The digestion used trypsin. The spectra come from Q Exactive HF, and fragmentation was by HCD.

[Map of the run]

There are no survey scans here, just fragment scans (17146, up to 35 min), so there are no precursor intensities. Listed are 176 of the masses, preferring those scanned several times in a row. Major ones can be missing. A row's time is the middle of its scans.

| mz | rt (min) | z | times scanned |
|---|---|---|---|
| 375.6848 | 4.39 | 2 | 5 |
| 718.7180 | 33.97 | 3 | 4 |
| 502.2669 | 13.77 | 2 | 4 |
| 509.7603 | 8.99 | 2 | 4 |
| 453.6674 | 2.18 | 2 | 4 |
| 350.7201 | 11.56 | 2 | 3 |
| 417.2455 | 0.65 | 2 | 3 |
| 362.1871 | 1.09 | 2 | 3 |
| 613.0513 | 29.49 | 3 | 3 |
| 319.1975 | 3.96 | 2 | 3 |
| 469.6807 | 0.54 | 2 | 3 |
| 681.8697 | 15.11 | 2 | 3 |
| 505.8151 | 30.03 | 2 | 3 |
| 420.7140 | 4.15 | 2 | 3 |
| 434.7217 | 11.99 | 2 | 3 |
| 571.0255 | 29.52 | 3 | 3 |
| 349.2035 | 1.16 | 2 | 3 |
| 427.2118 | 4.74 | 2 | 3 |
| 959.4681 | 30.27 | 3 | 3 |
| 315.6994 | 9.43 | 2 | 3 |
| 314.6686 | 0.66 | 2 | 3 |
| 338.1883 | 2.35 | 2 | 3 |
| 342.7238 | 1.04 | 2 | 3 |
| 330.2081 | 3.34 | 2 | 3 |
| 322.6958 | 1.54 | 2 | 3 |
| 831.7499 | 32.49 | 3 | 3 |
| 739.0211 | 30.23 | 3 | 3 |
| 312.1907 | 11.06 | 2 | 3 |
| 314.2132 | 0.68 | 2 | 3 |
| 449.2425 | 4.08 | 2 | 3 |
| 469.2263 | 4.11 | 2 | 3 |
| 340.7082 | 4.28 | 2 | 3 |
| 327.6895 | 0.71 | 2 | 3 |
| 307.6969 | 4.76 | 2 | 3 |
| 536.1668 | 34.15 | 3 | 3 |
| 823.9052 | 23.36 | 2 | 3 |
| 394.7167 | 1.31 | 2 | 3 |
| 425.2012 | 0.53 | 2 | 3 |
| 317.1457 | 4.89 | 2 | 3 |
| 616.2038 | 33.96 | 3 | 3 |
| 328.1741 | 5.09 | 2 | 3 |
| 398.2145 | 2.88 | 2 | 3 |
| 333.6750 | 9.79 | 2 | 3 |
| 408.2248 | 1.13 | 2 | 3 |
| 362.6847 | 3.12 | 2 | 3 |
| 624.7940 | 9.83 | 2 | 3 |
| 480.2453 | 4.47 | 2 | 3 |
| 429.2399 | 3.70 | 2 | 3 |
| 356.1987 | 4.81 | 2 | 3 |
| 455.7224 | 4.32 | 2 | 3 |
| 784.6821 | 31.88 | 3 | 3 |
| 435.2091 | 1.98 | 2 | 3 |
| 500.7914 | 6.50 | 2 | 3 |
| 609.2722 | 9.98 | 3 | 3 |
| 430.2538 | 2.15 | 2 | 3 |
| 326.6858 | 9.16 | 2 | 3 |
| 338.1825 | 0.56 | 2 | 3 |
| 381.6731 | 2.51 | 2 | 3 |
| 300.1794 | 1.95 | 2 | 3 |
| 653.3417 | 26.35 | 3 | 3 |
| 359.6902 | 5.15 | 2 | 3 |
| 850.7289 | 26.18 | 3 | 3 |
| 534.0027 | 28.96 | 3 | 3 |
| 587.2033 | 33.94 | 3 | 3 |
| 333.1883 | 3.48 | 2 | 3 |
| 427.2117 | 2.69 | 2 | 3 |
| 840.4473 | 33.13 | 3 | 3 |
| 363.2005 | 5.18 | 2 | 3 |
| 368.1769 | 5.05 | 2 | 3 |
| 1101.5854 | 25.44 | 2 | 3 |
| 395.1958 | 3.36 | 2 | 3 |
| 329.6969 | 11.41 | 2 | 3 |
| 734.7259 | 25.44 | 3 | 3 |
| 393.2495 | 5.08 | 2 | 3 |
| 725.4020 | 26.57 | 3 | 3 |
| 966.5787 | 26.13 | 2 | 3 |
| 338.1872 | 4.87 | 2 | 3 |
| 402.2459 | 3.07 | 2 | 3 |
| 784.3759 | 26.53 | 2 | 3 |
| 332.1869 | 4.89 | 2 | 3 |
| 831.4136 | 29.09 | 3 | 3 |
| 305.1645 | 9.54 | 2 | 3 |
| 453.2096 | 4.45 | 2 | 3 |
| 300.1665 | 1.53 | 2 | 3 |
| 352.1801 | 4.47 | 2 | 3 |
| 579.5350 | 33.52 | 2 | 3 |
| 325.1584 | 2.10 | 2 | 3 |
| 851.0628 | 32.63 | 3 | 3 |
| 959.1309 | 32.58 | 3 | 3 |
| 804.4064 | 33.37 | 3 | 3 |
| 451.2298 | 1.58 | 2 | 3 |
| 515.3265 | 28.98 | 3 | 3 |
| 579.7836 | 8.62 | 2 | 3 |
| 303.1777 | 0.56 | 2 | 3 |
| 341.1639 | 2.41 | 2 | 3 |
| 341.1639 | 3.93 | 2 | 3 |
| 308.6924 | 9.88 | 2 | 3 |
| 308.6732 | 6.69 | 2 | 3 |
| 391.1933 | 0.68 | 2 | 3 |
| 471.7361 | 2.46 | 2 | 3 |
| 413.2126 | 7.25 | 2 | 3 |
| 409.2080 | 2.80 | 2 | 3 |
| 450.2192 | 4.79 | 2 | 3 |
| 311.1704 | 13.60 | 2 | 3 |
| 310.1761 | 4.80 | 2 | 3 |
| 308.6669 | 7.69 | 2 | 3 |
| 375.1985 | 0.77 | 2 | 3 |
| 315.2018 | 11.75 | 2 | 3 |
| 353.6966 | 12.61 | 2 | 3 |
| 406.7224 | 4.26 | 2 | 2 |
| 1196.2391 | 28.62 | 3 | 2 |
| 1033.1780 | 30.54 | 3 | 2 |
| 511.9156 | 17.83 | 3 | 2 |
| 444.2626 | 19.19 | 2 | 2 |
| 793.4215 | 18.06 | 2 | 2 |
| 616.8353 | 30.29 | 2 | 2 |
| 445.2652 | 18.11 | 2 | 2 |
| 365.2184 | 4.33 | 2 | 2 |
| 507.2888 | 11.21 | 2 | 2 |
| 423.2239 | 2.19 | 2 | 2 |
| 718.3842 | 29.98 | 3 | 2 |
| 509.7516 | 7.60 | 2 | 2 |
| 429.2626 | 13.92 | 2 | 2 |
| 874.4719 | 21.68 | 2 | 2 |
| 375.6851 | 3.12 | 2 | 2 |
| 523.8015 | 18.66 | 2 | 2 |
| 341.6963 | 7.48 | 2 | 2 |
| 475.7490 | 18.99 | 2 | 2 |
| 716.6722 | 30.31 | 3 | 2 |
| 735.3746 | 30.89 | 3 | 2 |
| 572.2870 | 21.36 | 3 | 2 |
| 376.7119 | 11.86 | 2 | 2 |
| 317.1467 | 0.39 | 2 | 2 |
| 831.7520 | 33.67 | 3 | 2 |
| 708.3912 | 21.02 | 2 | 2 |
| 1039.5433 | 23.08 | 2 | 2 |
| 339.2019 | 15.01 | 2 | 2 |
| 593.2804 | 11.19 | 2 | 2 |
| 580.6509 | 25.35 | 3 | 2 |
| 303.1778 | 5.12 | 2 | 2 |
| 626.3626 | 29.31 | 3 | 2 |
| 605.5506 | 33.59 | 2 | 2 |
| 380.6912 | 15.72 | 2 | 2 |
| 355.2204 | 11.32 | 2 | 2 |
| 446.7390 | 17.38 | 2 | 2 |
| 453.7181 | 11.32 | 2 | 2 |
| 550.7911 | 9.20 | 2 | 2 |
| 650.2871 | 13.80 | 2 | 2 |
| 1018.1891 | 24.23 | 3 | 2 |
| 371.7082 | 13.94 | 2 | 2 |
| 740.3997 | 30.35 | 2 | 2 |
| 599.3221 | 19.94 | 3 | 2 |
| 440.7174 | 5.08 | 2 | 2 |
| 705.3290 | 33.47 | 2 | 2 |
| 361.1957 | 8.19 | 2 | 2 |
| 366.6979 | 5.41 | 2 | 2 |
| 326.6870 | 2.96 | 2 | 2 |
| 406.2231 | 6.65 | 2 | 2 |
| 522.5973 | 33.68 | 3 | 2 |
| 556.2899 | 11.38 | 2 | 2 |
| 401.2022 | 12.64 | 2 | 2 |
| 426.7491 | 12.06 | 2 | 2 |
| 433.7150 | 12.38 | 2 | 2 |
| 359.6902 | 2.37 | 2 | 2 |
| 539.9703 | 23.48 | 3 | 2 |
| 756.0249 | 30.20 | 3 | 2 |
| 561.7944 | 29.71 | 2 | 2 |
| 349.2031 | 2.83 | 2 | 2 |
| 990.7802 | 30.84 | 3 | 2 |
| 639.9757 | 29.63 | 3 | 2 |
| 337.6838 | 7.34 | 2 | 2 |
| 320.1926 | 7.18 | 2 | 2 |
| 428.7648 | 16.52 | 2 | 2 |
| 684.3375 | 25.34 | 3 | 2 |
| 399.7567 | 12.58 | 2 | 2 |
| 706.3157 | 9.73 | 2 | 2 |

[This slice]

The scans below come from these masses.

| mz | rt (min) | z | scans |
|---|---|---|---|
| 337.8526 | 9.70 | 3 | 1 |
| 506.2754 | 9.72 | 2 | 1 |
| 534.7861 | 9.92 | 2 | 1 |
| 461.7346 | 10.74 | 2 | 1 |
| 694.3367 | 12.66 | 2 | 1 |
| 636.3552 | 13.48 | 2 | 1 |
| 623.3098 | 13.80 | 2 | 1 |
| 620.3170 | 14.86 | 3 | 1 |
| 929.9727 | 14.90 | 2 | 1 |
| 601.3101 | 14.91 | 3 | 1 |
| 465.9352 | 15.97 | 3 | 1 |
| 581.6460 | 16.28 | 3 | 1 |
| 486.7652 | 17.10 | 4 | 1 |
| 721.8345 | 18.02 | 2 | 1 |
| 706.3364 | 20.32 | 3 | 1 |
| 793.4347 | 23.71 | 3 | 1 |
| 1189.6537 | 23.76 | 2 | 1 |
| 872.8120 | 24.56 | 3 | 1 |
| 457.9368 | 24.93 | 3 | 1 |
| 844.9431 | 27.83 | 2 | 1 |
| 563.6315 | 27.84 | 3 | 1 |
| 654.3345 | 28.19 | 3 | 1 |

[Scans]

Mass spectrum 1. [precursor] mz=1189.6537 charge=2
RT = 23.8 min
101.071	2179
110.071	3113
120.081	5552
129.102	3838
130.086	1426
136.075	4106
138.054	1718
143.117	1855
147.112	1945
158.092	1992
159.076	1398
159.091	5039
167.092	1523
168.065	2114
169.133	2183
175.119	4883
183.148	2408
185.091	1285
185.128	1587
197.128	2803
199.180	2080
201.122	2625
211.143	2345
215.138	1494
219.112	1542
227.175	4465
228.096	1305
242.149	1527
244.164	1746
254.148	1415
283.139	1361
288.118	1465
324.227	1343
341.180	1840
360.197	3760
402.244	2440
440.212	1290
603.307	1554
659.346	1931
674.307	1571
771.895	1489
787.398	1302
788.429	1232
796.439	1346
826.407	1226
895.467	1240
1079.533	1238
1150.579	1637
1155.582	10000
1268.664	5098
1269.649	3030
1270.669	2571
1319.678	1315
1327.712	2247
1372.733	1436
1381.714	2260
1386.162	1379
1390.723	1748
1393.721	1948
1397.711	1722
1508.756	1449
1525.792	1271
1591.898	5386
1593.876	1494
First choice: LLLSEAC[Carbamidomethyl]PLILPYHVALDNAR, good
Interpreted peaks: 1155.582 y10; 1591.898 y14; 1268.664 y11; 175.119 y1; 227.175 b2; 136.075 imm(Y); 360.197 y3; 110.071 imm(H); 199.180 a2; 158.092 y1-NH3; 659.346 y6; 288.118 int. SEA; 796.439 y14++; 324.227 int. PLI; 787.398 b7; 895.467 y8

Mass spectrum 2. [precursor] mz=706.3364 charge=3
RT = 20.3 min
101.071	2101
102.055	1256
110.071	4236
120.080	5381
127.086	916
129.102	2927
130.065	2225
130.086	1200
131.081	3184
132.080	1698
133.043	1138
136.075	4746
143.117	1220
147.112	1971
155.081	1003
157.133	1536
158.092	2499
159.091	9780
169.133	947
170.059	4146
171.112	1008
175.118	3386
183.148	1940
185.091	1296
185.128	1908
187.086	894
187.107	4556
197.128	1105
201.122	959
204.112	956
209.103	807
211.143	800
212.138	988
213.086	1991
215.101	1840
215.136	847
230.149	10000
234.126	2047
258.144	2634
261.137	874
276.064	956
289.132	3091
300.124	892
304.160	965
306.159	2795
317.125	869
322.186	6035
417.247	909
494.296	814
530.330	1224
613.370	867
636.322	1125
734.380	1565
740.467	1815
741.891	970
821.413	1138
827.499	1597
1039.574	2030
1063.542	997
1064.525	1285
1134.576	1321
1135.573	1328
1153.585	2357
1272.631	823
First choice: DVTTGDTLC[Carbamidomethyl]DPDSPIILER, good
Interpreted peaks: 187.107 a2; 175.118 y1; 158.092 y1-NH3; 1039.574 y9; 215.101 b2; 740.467 y6; 827.499 y7; 102.055 imm(E); 530.330 y4; 133.043 imm(C(cam)); 304.160 y2; 417.247 y3

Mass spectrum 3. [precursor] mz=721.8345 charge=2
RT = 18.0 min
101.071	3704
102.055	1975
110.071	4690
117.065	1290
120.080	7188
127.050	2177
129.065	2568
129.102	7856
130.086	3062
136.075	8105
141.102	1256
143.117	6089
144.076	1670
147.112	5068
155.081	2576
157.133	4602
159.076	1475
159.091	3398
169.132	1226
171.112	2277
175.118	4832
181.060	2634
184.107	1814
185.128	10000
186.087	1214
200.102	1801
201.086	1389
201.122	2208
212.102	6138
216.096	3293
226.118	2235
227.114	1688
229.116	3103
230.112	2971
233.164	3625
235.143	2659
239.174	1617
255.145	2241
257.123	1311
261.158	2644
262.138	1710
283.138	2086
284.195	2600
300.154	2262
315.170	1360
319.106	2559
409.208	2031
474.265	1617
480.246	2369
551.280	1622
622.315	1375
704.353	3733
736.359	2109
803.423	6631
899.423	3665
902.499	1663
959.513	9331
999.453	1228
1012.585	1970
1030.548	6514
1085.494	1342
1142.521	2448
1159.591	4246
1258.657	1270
First choice: AGTAGWYNAAAFDK, firm
Interpreted peaks: 136.075 imm(Y); 129.102 y1-H2O; 120.080 imm(F); 212.102 b3-H2O; 147.112 y1; 101.071 a2; 899.423 y8; 159.091 imm(W); 130.086 y1-NH3; 230.112 b3; 129.065 b2; 1142.521 y10; 480.246 y4; 736.359 y7; 283.138 b4-H2O; 409.208 y3; 262.138 y2; 551.280 y5; 622.315 y6; 1085.494 y9; 257.123 int. NAA
Looks chimeric with: LAVEAGVVTEAVER, 2+, precursor 721.89. Ions: 175.118 y1; 185.128 b2; 284.195 b3; 474.265 y4; 704.353 y6; 803.423 y7; 959.513 y9; 1030.548 y10; 1159.591 y11; 1258.657 y12

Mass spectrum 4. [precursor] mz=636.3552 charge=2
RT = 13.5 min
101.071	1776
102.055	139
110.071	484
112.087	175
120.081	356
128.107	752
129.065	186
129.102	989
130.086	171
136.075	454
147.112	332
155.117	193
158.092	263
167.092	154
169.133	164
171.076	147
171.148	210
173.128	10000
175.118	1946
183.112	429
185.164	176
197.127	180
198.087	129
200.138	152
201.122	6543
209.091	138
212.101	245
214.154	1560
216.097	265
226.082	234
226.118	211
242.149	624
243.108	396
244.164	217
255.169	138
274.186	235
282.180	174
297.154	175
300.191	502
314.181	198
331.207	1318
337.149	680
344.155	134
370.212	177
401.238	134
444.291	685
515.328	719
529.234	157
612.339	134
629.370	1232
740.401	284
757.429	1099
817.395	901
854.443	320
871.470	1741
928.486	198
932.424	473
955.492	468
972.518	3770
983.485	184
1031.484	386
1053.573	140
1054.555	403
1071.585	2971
First choice: TVVTNQNALGVR, firm
Interpreted peaks: 173.128 a2; 201.122 b2; 972.518 y9; 1071.585 y10; 175.118 y1; 101.071 imm(Q); 871.470 y8; 331.207 y3; 629.370 y6; 757.429 y7; 515.328 y5; 444.291 y4; 242.149 int. ALG; 300.191 b3; 955.492 y9-NH3; 183.112 b2-H2O; 1054.555 y10-NH3; 243.108 int. NQ; 854.443 y8-NH3; 740.401 y7-NH3; 216.097 int. TN; 158.092 y1-NH3; 274.186 y2; 314.181 y3-NH3; 112.087 imm(R-NH3); 282.180 b3-H2O; 1053.573 y10-H2O; 344.155 int. TNQ; 612.339 y6-NH3; 401.238 b4; 198.087 int. TN-H2O

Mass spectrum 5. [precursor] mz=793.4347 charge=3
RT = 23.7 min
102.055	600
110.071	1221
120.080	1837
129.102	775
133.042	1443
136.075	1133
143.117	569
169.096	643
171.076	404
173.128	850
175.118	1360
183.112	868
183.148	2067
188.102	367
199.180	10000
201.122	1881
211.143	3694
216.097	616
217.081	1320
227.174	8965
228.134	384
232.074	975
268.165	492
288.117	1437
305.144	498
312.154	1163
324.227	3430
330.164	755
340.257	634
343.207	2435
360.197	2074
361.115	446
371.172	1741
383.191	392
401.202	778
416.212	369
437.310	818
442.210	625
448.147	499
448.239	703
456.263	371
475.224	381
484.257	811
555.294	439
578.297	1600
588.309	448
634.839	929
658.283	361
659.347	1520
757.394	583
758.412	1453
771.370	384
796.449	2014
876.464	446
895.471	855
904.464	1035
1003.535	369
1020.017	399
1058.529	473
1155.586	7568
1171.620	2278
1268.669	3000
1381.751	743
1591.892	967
Same neutral mass as scan 1, in a different charge state and at about the same time. Recurring here: scan 1's y1, y3, y6, y8, y10, y11, y14 and y14++.
First choice: LLLSEAC[Carbamidomethyl]PLILPYHVALDNAR, firm
Interpreted peaks: 199.180 a2; 227.174 b2; 1155.586 y10; 211.143 int. PL; 324.227 int. PLI; 1268.669 y11; 360.197 y3; 183.148 int. PL-CO; 796.449 y14++; 201.122 int. LS; 371.172 int. C[Carbamidomethyl]PL; 578.297 y10++; 659.347 y6; 758.412 y7; 133.042 imm(C(cam)); 288.117 int. SEA; 175.118 y1; 217.081 int. SE; 110.071 imm(H); 312.154 int. LSE-H2O; 136.075 imm(Y); 232.074 int. AC[Carbamidomethyl]; 1591.892 y14; 634.839 y11++; 183.112 int. LS-H2O; 895.471 y8; 173.128 int. LS-CO; 437.310 int. PLIL; 484.257 int. C[Carbamidomethyl]PLI; 401.202 int. LSEA; 330.164 int. LSE; 1381.751 y12; 448.239 y8++; 340.257 b3; 442.210 int. AC[Carbamidomethyl]PL; 102.055 imm(E); 448.147 int. SEAC[Carbamidomethyl]; 1058.529 y9; 588.309 y5; 361.115 int. EAC[Carbamidomethyl]; 876.464 y15++; 1020.017 y18++; 475.224 y4

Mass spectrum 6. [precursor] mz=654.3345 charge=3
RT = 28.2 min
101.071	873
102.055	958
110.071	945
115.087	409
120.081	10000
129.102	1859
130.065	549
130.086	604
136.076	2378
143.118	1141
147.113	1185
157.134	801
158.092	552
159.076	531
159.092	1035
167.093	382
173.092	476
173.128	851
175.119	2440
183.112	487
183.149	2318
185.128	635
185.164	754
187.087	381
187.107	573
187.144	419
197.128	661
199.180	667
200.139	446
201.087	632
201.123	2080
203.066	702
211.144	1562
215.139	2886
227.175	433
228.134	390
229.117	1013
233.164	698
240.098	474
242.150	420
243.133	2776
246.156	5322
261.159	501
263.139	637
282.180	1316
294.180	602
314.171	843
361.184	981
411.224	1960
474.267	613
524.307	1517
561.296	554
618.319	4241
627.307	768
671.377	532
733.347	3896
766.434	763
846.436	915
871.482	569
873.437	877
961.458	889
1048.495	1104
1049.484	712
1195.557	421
First choice: IEPIAELFSDLDGSIDAR, firm
Interpreted peaks: 120.081 imm(F); 246.156 y2; 618.319 y6; 733.347 y7; 215.139 a2; 243.133 b2; 175.119 y1; 183.149 int. PI-CO; 201.123 int. SI; 411.224 int. EPIA; 211.144 int. PI; 524.307 b5; 282.180 int. PIA; 1048.495 y10; 229.117 int. DL; 361.184 y3; 102.055 imm(E); 846.436 y8; 961.458 y9; 173.128 int. SI-CO; 314.171 int. IAE; 157.134 int. IA-CO; 766.434 b7; 203.066 int. SD; 233.164 int. LF-CO; 185.128 int. IA; 201.087 int. AE; 474.267 y4; 561.296 y5; 158.092 y1-NH3; 671.377 int. PIAELF; 261.159 int. LF; 183.112 int. SI-H2O; 173.092 int. AE-CO; 1195.557 y11

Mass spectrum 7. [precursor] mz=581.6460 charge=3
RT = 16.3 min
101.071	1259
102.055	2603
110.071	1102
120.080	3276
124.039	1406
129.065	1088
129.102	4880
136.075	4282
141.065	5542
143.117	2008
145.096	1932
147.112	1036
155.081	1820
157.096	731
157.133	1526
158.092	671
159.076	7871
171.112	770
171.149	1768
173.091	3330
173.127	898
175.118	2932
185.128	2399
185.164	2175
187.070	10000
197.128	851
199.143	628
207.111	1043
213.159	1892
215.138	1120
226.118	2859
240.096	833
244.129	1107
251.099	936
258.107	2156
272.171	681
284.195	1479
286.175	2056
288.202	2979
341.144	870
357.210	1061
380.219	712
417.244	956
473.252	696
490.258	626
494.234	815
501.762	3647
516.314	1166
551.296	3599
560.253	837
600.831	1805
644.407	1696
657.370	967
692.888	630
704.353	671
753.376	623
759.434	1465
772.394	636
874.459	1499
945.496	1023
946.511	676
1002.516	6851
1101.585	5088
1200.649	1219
First choice: GEATALVVGADDKVELR, firm
Interpreted peaks: 187.070 b2; 159.076 a2; 1002.516 y9; 1101.585 y10; 129.102 int. VG-CO; 501.762 y9++; 551.296 y10++; 173.091 int. AT; 288.202 y2; 175.118 y1; 102.055 imm(E); 185.128 int. AL; 185.164 int. LV-CO; 258.107 b3; 286.175 int. TAL; 145.096 int. AT-CO; 213.159 int. LV; 155.081 int. AT-H2O; 600.831 y11++; 171.149 int. VV-CO; 644.407 y5; 157.133 int. AL-CO; 874.459 y7; 284.195 int. ALV; 759.434 y6; 101.071 int. GA-CO; 1200.649 y11; 516.314 y4; 244.129 int. DK; 129.065 int. GA; 357.210 int. KVE; 945.496 y8; 657.370 y12++; 417.244 y3; 341.144 b4-H2O; 240.096 b3-H2O; 157.096 int. VG; 380.219 y6++; 473.252 y8++; 158.092 y1-NH3; 692.888 y13++; 199.143 int. VV

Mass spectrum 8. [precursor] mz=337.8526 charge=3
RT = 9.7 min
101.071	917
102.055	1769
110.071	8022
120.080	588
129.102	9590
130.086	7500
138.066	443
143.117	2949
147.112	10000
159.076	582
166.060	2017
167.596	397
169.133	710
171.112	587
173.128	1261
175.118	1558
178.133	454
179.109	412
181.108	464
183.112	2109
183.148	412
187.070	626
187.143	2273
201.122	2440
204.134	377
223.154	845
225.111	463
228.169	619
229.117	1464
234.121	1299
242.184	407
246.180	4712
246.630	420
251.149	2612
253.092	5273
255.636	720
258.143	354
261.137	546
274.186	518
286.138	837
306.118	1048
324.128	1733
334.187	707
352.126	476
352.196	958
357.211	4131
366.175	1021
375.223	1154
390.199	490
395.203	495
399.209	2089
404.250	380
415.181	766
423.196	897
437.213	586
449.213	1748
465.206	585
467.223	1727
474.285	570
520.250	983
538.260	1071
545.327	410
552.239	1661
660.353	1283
First choice: TIHDAVEVK, firm
Interpreted peaks: 147.112 y1; 129.102 y1-H2O; 110.071 imm(H); 130.086 y1-NH3; 253.092 int. HD; 246.180 y2; 357.211 y3-H2O; 143.117 int. AV-CO; 251.149 int. IH; 201.122 int. VE-CO; 187.143 a2; 399.209 y7++; 102.055 imm(E); 449.213 b4-H2O; 324.128 int. HDA; 467.223 b4; 229.117 int. VE; 660.353 y6; 375.223 y3; 538.260 b5; 366.175 int. IHD; 520.250 b5-H2O; 352.196 b3; 423.196 int. HDAV; 223.154 int. IH-CO; 286.138 int. DAV; 415.181 int. DAVE; 334.187 b3-H2O; 187.070 int. DA; 228.169 y2-H2O; 171.112 int. AV; 437.213 int. IHDA; 159.076 int. DA-CO; 474.285 y4; 225.111 b4-H2O++; 179.109 y3-H2O++; 545.327 y5; 167.596 b3-H2O++

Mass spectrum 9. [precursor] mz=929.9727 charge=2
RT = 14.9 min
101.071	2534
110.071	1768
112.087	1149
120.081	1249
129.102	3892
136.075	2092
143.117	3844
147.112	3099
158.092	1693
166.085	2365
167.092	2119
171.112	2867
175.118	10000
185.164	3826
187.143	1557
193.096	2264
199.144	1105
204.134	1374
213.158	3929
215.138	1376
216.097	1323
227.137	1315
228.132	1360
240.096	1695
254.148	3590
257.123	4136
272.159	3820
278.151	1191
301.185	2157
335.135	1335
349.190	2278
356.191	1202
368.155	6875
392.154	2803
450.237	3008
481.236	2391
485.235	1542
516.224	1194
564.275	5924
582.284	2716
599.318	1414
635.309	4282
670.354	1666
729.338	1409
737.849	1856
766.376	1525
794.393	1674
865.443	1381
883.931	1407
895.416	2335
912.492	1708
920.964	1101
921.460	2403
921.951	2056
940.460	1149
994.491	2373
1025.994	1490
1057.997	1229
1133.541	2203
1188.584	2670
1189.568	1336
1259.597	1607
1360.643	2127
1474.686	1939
First choice: GITINTAH[Carbamidomethyl]VEYNSNIR, good
Interpreted peaks: 175.118 y1; 143.117 a2; 272.159 b3; 254.148 b3-H2O; 171.112 b2; 1188.584 y9; 921.460 p-NH3++; 994.491 y8; 895.416 y7; 1360.643 y11; 136.075 imm(Y); 1474.686 y12; 737.849 y12++; 110.071 imm(H); 158.092 y1-NH3; 794.393 y13++; 1259.597 y10; 766.376 y6; 729.338 y12-NH3++; 865.443 b8; 112.087 imm(R-NH3); 920.964 p-H2O++

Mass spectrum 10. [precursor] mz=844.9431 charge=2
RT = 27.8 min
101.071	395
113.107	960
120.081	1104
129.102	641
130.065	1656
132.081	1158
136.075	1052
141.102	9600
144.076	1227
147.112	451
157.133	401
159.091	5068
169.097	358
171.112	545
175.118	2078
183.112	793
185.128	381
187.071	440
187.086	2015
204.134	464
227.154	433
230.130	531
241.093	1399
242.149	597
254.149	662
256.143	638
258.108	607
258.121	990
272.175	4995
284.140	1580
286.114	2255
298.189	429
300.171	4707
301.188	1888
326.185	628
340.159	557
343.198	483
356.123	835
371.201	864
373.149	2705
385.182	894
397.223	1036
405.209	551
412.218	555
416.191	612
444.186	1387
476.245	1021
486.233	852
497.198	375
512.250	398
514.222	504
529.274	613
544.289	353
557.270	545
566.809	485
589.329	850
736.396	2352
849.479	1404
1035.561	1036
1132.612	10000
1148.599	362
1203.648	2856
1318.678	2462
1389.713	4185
First choice: IWADAPWIFLATER, firm
Interpreted peaks: 1132.612 y9; 141.102 int. AP-CO; 159.091 imm(W); 272.175 a2; 300.171 b2; 1389.713 y12; 1203.648 y10; 373.149 int. WAD; 1318.678 y11; 736.396 y6; 175.118 y1; 284.140 int. PW; 849.479 y7; 444.186 int. WADA; 120.081 imm(F); 397.223 int. PWI; 1035.561 y8; 476.245 y4; 258.121 int. WA; 486.233 b4; 589.329 y5; 256.143 int. PW-CO; 529.274 a5; 258.108 int. ADA; 405.209 y3; 557.270 b5; 230.130 int. WA-CO; 566.809 y9++; 187.071 int. AD; 157.133 int. LA-CO; 185.128 int. LA; 169.097 int. AP; 544.289 int. PWIF

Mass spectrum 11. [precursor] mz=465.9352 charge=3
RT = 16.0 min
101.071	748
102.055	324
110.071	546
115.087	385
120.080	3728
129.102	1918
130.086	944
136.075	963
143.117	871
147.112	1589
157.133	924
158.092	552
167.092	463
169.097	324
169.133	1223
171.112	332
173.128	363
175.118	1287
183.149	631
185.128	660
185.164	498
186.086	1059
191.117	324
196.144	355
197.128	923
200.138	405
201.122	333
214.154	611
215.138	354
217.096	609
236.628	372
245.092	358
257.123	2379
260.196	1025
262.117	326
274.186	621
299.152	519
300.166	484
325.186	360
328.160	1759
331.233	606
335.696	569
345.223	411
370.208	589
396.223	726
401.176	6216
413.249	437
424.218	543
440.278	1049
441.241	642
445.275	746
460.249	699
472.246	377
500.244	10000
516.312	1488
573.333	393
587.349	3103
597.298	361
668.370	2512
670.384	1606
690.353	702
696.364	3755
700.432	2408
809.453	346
First choice: none found

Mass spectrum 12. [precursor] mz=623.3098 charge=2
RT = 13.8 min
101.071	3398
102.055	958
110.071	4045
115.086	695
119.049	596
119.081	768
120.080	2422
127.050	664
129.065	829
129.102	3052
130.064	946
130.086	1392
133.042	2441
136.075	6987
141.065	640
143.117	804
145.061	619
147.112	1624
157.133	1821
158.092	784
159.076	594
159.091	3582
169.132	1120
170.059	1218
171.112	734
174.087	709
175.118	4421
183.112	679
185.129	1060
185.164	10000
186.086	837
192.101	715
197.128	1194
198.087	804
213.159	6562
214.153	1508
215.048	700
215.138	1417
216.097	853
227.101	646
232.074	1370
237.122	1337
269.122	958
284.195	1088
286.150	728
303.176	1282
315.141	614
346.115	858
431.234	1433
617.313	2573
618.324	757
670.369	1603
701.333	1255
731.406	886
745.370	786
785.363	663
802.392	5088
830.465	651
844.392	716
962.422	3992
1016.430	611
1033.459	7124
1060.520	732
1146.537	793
First choice: VLAC[Carbamidomethyl]GQWQQR, firm
Interpreted peaks: 185.164 a2; 1033.459 y8; 213.159 b2; 802.392 y6; 175.118 y1; 962.422 y7; 159.091 imm(W); 101.071 imm(Q); 617.313 y4; 133.042 imm(C(cam)); 157.133 int. LA-CO; 431.234 y3; 232.074 int. AC[Carbamidomethyl]; 303.176 y2; 284.195 b3; 185.129 int. LA; 346.115 int. C[Carbamidomethyl]GQ; 186.086 int. GQ; 1146.537 y9; 745.370 y5; 158.092 y1-NH3; 286.150 y2-NH3; 785.363 y6-NH3; 315.141 int. QW; 1016.430 y8-NH3

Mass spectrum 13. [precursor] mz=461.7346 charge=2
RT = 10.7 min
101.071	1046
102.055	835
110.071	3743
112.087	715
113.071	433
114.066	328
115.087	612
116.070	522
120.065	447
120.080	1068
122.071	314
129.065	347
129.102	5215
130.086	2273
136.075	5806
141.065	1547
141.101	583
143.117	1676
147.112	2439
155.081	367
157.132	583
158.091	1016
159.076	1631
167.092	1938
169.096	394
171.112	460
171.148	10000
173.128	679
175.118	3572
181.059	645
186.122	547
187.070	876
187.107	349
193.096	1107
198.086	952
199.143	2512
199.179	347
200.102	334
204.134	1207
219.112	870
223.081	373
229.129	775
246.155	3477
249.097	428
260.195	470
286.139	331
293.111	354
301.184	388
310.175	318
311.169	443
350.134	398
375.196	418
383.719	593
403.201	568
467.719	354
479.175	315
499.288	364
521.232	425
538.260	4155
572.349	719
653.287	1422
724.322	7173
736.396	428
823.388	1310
First choice: VVADYEAR, firm
Interpreted peaks: 171.148 a2; 724.322 y6; 136.075 imm(Y); 538.260 y4; 175.118 y1; 246.155 y2; 199.143 b2; 143.117 int. VA-CO; 159.076 int. AD-CO; 653.287 y5; 823.388 y7; 158.091 y1-NH3; 187.070 int. AD; 102.055 imm(E); 229.129 y2-NH3; 112.087 imm(R-NH3); 171.112 int. VA; 521.232 y4-NH3; 375.196 y3; 350.134 int. ADY; 293.111 int. YE; 286.139 int. VAD; 479.175 int. ADYE

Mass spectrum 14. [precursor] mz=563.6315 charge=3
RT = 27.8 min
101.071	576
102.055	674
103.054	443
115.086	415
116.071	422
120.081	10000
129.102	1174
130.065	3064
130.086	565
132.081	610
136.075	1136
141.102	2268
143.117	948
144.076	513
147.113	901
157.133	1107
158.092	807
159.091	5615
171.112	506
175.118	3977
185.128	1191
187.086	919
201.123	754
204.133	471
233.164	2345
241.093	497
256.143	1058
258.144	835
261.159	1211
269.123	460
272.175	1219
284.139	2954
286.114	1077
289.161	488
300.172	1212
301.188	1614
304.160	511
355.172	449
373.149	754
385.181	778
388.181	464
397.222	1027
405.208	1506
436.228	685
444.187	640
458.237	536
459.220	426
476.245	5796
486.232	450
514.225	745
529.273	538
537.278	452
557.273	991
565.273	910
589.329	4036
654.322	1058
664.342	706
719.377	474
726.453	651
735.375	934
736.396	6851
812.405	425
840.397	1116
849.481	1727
Same neutral mass as scan 10, in a different charge state and at about the same time. The peaks in common include scan 10's b4, b5, y1, y3, y4, y5, y6 and y7.
First choice: IWADAPWIFLATER, firm
Interpreted peaks: 120.081 imm(F); 736.396 y6; 476.245 y4; 159.091 imm(W); 589.329 y5; 175.118 y1; 284.139 int. PW; 233.164 int. IF-CO; 849.481 y7; 405.208 y3; 272.175 a2; 300.172 b2; 261.159 int. IF; 185.128 int. LA; 840.397 b7; 157.133 int. LA-CO; 256.143 int. PW-CO; 654.322 b6; 397.222 int. PWI; 557.273 b5; 158.092 y1-NH3; 373.149 int. WAD; 102.055 imm(E); 444.187 int. WADA; 529.273 a5; 458.237 y4-H2O; 304.160 y2; 719.377 y6-NH3; 388.181 y3-NH3; 486.232 b4; 459.220 y4-NH3; 812.405 a7
Looks chimeric with: SGLIGLTQALAVEFGGR, 3+, precursor 563.65. Ions: 258.144 b3; 289.161 y3; 436.228 y4; 565.273 y5; 664.342 y6; 735.375 y7

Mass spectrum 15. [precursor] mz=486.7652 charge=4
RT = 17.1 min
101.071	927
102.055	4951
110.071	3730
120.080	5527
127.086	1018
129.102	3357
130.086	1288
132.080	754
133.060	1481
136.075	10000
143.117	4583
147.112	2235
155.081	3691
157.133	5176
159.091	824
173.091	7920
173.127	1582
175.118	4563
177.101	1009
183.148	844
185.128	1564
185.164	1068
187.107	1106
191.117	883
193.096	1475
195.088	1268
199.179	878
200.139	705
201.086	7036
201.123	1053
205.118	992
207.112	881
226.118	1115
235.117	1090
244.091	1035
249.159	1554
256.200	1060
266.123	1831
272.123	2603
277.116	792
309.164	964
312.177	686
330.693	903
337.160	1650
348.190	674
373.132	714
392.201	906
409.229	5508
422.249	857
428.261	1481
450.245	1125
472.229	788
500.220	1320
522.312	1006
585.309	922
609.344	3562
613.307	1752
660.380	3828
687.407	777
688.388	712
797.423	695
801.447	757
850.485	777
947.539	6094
First choice: AEALYAAGHIPGAISLPHR, tentative or AEALYAAGHIPGALSLPHR, tentative
I/L variants: identical fragment masses.
Interpreted peaks, assuming the first: 136.075 imm(Y); 173.091 a2; 201.086 b2; 947.539 y9; 409.229 y3; 157.133 int. AL-CO; 102.055 imm(E); 175.118 y1; 110.071 imm(H); 155.081 int. PG; 609.344 y5; 272.123 b3; 266.123 int. AGH; 337.160 int. AAGH; 173.127 int. IS-CO; 185.128 int. AL; 195.088 int. GH; 226.118 int. PGA; 235.117 int. PH; 201.123 int. IS; 127.086 int. PG-CO; 522.312 y4; 205.118 y3++; 392.201 y3-NH3; 850.485 y8; 312.177 y2; 348.190 int. ALY

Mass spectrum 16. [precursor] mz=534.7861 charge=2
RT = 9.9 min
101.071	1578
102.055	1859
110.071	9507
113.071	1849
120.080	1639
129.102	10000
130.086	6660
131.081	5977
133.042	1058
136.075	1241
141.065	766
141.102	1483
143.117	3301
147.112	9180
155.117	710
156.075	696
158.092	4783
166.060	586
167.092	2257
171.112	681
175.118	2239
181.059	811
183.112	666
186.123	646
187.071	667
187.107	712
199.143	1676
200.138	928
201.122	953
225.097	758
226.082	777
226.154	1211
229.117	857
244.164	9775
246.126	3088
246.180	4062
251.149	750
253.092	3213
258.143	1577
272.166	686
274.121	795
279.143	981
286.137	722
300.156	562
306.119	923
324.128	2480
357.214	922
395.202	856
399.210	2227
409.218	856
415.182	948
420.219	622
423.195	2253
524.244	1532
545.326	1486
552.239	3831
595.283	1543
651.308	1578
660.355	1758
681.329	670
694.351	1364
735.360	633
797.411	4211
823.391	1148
Compared with scan 8, the neutral mass is about 57.02 Da heavier. The peaks in common include scan 8's y1, y2, y5, y6 and y7++. Shifted by that mass: that scan's b3 to 409.218, b4 to 524.244, b5 to 595.283.
First choice: [Carbamidomethyl]-TIHDAVEVK, fair
Interpreted peaks: 129.102 y1-H2O; 244.164 a2; 110.071 imm(H); 147.112 y1; 130.086 y1-NH3; 131.081 a1; 797.411 y7; 246.180 y2; 143.117 int. AV-CO; 253.092 int. HD; 324.128 int. HDA; 423.195 int. HDAV; 399.210 y7++; 102.055 imm(E); 660.355 y6; 595.283 b5; 524.244 b4; 545.326 y5; 694.351 b6; 823.391 b7; 201.122 int. VE-CO; 415.182 int. DAVE; 357.214 y3-H2O; 229.117 int. VE; 409.218 b3; 225.097 int. HD-CO; 251.149 int. IH; 286.137 int. DAV; 171.112 int. AV; 187.071 int. DA; 300.156 int. AVE

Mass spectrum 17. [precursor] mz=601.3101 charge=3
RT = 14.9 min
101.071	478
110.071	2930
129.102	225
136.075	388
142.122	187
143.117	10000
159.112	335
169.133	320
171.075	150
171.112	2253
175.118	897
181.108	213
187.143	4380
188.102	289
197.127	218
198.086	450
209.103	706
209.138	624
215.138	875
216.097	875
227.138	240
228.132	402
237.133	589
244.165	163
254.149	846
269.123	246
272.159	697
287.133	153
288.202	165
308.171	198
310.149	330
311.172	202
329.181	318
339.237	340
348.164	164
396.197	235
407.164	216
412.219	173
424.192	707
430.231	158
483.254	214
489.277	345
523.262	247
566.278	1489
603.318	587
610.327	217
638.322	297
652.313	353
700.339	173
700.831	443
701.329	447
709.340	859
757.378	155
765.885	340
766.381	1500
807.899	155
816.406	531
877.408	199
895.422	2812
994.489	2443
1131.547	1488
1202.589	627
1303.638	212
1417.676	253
Relative to scan 9, this peptide measures about 57.02 Da lighter. Recurring here: scan 9's b2, b3, y1, y6, y7 and y8. Moved by the same mass, divided by the ion's charge: scan 9's y9 to 1131.547, y10 to 1202.589, y11 to 1303.638, y12 to 1417.676, y12++ to 709.340.
First choice: GITINTAHVEYNSNIR, firm
Interpreted peaks: 143.117 a2; 187.143 int. IT-CO; 110.071 imm(H); 895.422 y7; 994.489 y8; 171.112 b2; 766.381 y6; 566.278 y9++; 1131.547 y9; 175.118 y1; 215.138 int. IT; 216.097 int. NT; 709.340 y12++; 254.149 b3-H2O; 424.192 int. NTAH; 209.103 int. AH; 272.159 b3; 1202.589 y10; 209.138 int. HV-CO; 237.133 int. HV; 603.318 y5; 816.406 y14++; 198.086 int. NT-H2O; 228.132 int. IN; 136.075 imm(Y); 652.313 y11++; 489.277 y4; 765.885 y13++; 310.149 int. TAH; 329.181 int. TIN; 188.102 int. NT-CO; 1417.676 y12; 269.123 int. NTA-H2O; 197.127 int. IT-H2O; 181.108 int. AH-CO; 1303.638 y11; 311.172 int. TIN-H2O; 877.408 y7-H2O; 308.171 int. AHV; 700.339 y12-H2O++; 288.202 y2; 244.165 a3; 807.899 y14-NH3++; 287.133 int. NTA

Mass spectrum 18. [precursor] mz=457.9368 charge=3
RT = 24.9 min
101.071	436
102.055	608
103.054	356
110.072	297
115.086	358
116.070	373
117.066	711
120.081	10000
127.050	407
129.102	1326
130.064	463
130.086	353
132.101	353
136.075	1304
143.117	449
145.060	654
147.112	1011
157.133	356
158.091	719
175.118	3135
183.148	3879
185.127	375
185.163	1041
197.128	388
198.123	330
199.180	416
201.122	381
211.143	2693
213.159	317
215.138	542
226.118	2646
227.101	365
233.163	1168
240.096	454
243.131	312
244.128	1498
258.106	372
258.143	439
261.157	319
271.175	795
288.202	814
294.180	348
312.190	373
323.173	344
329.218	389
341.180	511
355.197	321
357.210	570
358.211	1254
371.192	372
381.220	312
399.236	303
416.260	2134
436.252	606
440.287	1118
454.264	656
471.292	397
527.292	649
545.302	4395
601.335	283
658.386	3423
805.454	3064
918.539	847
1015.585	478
First choice: GSVIPLFIEQIR, firm
Interpreted peaks: 120.081 imm(F); 545.302 y4; 183.148 int. IP-CO; 658.386 y5; 175.118 y1; 805.454 y6; 211.143 int. IP; 226.118 b3-H2O; 416.260 y3; 244.128 b3; 358.211 int. PLF; 233.163 int. LF-CO; 185.163 int. VI-CO; 918.539 y7; 288.202 y2; 271.175 y2-NH3; 158.091 y1-NH3; 117.066 a2; 454.264 b5; 145.060 b2; 527.292 y4-H2O; 102.055 imm(E); 436.252 b5-H2O; 357.210 b4; 215.138 int. IE-CO; 1015.585 y8; 240.096 int. EQ-H2O; 101.071 imm(Q); 127.050 b2-H2O; 471.292 int. IPLF; 329.218 a4; 371.192 int. IEQ; 258.106 int. EQ; 261.157 int. LF; 213.159 int. VI; 243.131 int. IE; 399.236 y3-NH3

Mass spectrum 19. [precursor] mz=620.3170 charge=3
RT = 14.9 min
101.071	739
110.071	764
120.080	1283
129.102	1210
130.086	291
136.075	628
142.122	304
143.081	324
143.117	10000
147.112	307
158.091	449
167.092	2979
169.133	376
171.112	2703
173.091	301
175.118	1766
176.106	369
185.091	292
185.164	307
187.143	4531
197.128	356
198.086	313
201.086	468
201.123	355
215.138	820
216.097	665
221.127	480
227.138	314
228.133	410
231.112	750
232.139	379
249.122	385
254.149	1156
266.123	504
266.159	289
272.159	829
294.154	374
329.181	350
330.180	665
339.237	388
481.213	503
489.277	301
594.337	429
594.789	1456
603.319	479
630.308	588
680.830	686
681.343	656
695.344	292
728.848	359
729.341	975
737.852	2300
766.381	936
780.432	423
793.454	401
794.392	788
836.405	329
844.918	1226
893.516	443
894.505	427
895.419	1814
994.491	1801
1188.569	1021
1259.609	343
Same neutral mass as scan 9, in a different charge state and at about the same time. The peaks in common include that scan's y1, y6, y7, y8, y9, y10, y12++ and y13++.
First choice: GITINTAH[Carbamidomethyl]VEYNSNIR, fair
Interpreted peaks: 143.117 a2; 187.143 int. IT-CO; 171.112 b2; 737.852 y12++; 895.419 y7; 994.491 y8; 175.118 y1; 594.789 y9++; 844.918 y14++; 254.149 b3-H2O; 1188.569 y9; 766.381 y6; 272.159 b3; 215.138 int. IT; 794.392 y13++; 110.071 imm(H); 680.830 y11++; 216.097 int. NT; 136.075 imm(Y); 630.308 y10++; 266.123 int. AH[Carbamidomethyl]; 481.213 int. NTAH[Carbamidomethyl]; 603.319 y5; 158.091 y1-NH3; 228.133 int. IN; 294.154 int. H[Carbamidomethyl]V; 728.848 y12-H2O++; 197.128 int. IT-H2O; 329.181 int. TIN; 1259.609 y10; 836.405 y14-NH3++; 198.086 int. NT-H2O; 489.277 y4; 173.091 int. TA; 266.159 int. H[Carbamidomethyl]V-CO

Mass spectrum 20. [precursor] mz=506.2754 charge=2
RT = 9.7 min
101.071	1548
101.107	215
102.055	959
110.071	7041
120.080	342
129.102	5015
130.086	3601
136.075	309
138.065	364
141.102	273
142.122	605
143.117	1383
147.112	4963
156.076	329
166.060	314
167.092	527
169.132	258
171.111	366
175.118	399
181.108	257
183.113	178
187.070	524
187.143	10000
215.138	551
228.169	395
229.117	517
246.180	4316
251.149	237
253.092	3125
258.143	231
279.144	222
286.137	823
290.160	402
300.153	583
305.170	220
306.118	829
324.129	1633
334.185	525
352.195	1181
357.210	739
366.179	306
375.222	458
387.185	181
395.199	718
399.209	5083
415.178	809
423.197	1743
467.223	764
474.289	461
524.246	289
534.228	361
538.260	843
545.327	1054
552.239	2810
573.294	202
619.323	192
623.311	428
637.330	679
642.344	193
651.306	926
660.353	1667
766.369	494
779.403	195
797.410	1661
The same neutral mass as scan 8, at another charge and at about the same time. The peaks in common include that scan's b5, y1, y2, y3, y4, y5, y6 and y7++.
First choice: TIHDAVEVK, firm
Interpreted peaks: 187.143 a2; 110.071 imm(H); 399.209 y7++; 129.102 y1-H2O; 147.112 y1; 246.180 y2; 130.086 y1-NH3; 253.092 int. HD; 423.197 int. HDAV; 660.353 y6; 797.410 y7; 324.129 int. HDA; 143.117 int. AV-CO; 352.195 b3; 545.327 y5; 102.055 imm(E); 538.260 b5; 286.137 int. DAV; 415.178 int. DAVE; 467.223 b4; 357.210 y3-H2O; 637.330 b6; 300.153 int. AVE; 215.138 b2; 334.185 b3-H2O; 187.070 int. DA; 229.117 int. VE; 766.369 b7; 474.289 y4; 375.222 y3; 228.169 y2-H2O; 171.111 int. AV; 251.149 int. IH; 101.107 imm(K); 779.403 y7-H2O; 642.344 y6-H2O

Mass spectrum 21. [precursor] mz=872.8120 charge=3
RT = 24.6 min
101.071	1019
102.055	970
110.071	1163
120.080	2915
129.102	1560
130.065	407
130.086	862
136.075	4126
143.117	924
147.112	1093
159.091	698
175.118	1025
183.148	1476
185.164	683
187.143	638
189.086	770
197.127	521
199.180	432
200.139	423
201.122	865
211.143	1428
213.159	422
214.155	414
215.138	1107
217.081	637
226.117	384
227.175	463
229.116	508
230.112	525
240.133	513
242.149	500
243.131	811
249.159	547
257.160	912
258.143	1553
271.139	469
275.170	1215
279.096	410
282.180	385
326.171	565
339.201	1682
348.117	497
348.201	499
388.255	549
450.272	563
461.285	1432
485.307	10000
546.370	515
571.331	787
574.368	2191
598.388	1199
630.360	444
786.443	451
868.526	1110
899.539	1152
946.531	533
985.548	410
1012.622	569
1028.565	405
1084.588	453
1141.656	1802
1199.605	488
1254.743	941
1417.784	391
First choice: LPLHIPLDIELYDSEGNVIPLQK, firm
Interpreted peaks: 485.307 y4; 136.075 imm(Y); 574.368 b5; 1141.656 b10; 339.201 int. PLQ; 129.102 y1-H2O; 258.143 y2-NH3; 183.148 a2; 461.285 b4; 211.143 b2; 275.170 y2; 598.388 y5; 110.071 imm(H); 899.539 b8; 868.526 y8; 215.138 int. IE-CO; 147.112 y1; 101.071 imm(Q); 102.055 imm(E); 1254.743 b11; 257.160 y2-H2O; 201.122 int. LD-CO; 130.086 y1-NH3; 243.131 int. IE; 571.331 b10++; 189.086 int. SE-CO; 185.164 int. VI-CO; 217.081 int. SE; 1012.622 b9; 326.171 int. PLD; 450.272 b8++; 388.255 y3; 546.370 a5; 229.116 int. LD; 242.149 int. LQ; 348.201 int. PLH; 1199.605 y11; 271.139 int. GNV; 1084.588 y10; 213.159 int. VI; 214.155 int. LQ-CO; 279.096 int. YD; 1417.784 b12

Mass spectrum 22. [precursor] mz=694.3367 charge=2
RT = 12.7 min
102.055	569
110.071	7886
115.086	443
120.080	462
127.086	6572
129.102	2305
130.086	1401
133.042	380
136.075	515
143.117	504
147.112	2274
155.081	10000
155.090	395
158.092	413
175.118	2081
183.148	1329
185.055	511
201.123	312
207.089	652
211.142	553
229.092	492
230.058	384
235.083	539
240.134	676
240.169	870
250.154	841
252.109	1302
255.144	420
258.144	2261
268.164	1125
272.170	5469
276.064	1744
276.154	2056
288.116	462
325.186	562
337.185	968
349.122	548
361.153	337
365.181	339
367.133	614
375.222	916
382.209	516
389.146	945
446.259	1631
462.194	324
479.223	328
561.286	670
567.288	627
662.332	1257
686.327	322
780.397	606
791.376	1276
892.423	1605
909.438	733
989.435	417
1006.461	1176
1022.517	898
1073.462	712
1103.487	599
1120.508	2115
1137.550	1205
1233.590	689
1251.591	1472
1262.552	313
First choice: GPLNNTETDAVEK, firm
Interpreted peaks: 155.081 b2; 127.086 a2; 129.102 y1-H2O; 147.112 y1; 258.144 y2-H2O; 1120.508 y10; 276.154 y2; 446.259 y4; 892.423 y8; 130.086 y1-NH3; 183.148 int. PL-CO; 791.376 y7; 662.332 y6; 1006.461 y9; 268.164 b3; 375.222 y3; 240.169 a3; 250.154 b3-H2O; 1233.590 y11; 561.286 y5; 1103.487 y10-NH3; 102.055 imm(E); 325.186 int. PLN; 211.142 int. PL; 382.209 b4; 229.092 int. NN; 288.116 int. TDA; 989.435 y9-NH3; 365.181 b4-NH3; 479.223 b5-NH3

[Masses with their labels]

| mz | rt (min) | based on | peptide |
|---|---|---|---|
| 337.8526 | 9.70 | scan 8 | TIHDAVEVK |
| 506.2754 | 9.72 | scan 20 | TIHDAVEVK |
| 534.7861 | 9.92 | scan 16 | [Carbamidomethyl]-TIHDAVEVK (uncertain) |
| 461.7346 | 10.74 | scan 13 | VVADYEAR |
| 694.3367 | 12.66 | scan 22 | GPLNNTETDAVEK |
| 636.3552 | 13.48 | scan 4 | TVVTNQNALGVR |
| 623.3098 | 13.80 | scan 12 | VLAC[Carbamidomethyl]GQWQQR |
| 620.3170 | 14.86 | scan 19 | GITINTAH[Carbamidomethyl]VEYNSNIR (uncertain) |
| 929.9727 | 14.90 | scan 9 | GITINTAH[Carbamidomethyl]VEYNSNIR |
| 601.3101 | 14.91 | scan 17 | GITINTAHVEYNSNIR |
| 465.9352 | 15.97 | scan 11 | unassigned |
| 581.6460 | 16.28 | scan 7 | GEATALVVGADDKVELR |
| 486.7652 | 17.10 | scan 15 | AEALYAAGHIPGAISLPHR (I or L uncertain) |
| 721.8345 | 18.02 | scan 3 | AGTAGWYNAAAFDK |
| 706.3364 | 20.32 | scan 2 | DVTTGDTLC[Carbamidomethyl]DPDSPIILER |
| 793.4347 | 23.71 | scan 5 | LLLSEAC[Carbamidomethyl]PLILPYHVALDNAR |
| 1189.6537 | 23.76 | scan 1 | LLLSEAC[Carbamidomethyl]PLILPYHVALDNAR |
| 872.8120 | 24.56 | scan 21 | LPLHIPLDIELYDSEGNVIPLQK |
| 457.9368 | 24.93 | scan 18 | GSVIPLFIEQIR |
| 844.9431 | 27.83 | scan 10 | IWADAPWIFLATER |
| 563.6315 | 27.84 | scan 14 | IWADAPWIFLATER |
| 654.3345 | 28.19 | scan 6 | IEPIAELFSDLDGSIDAR |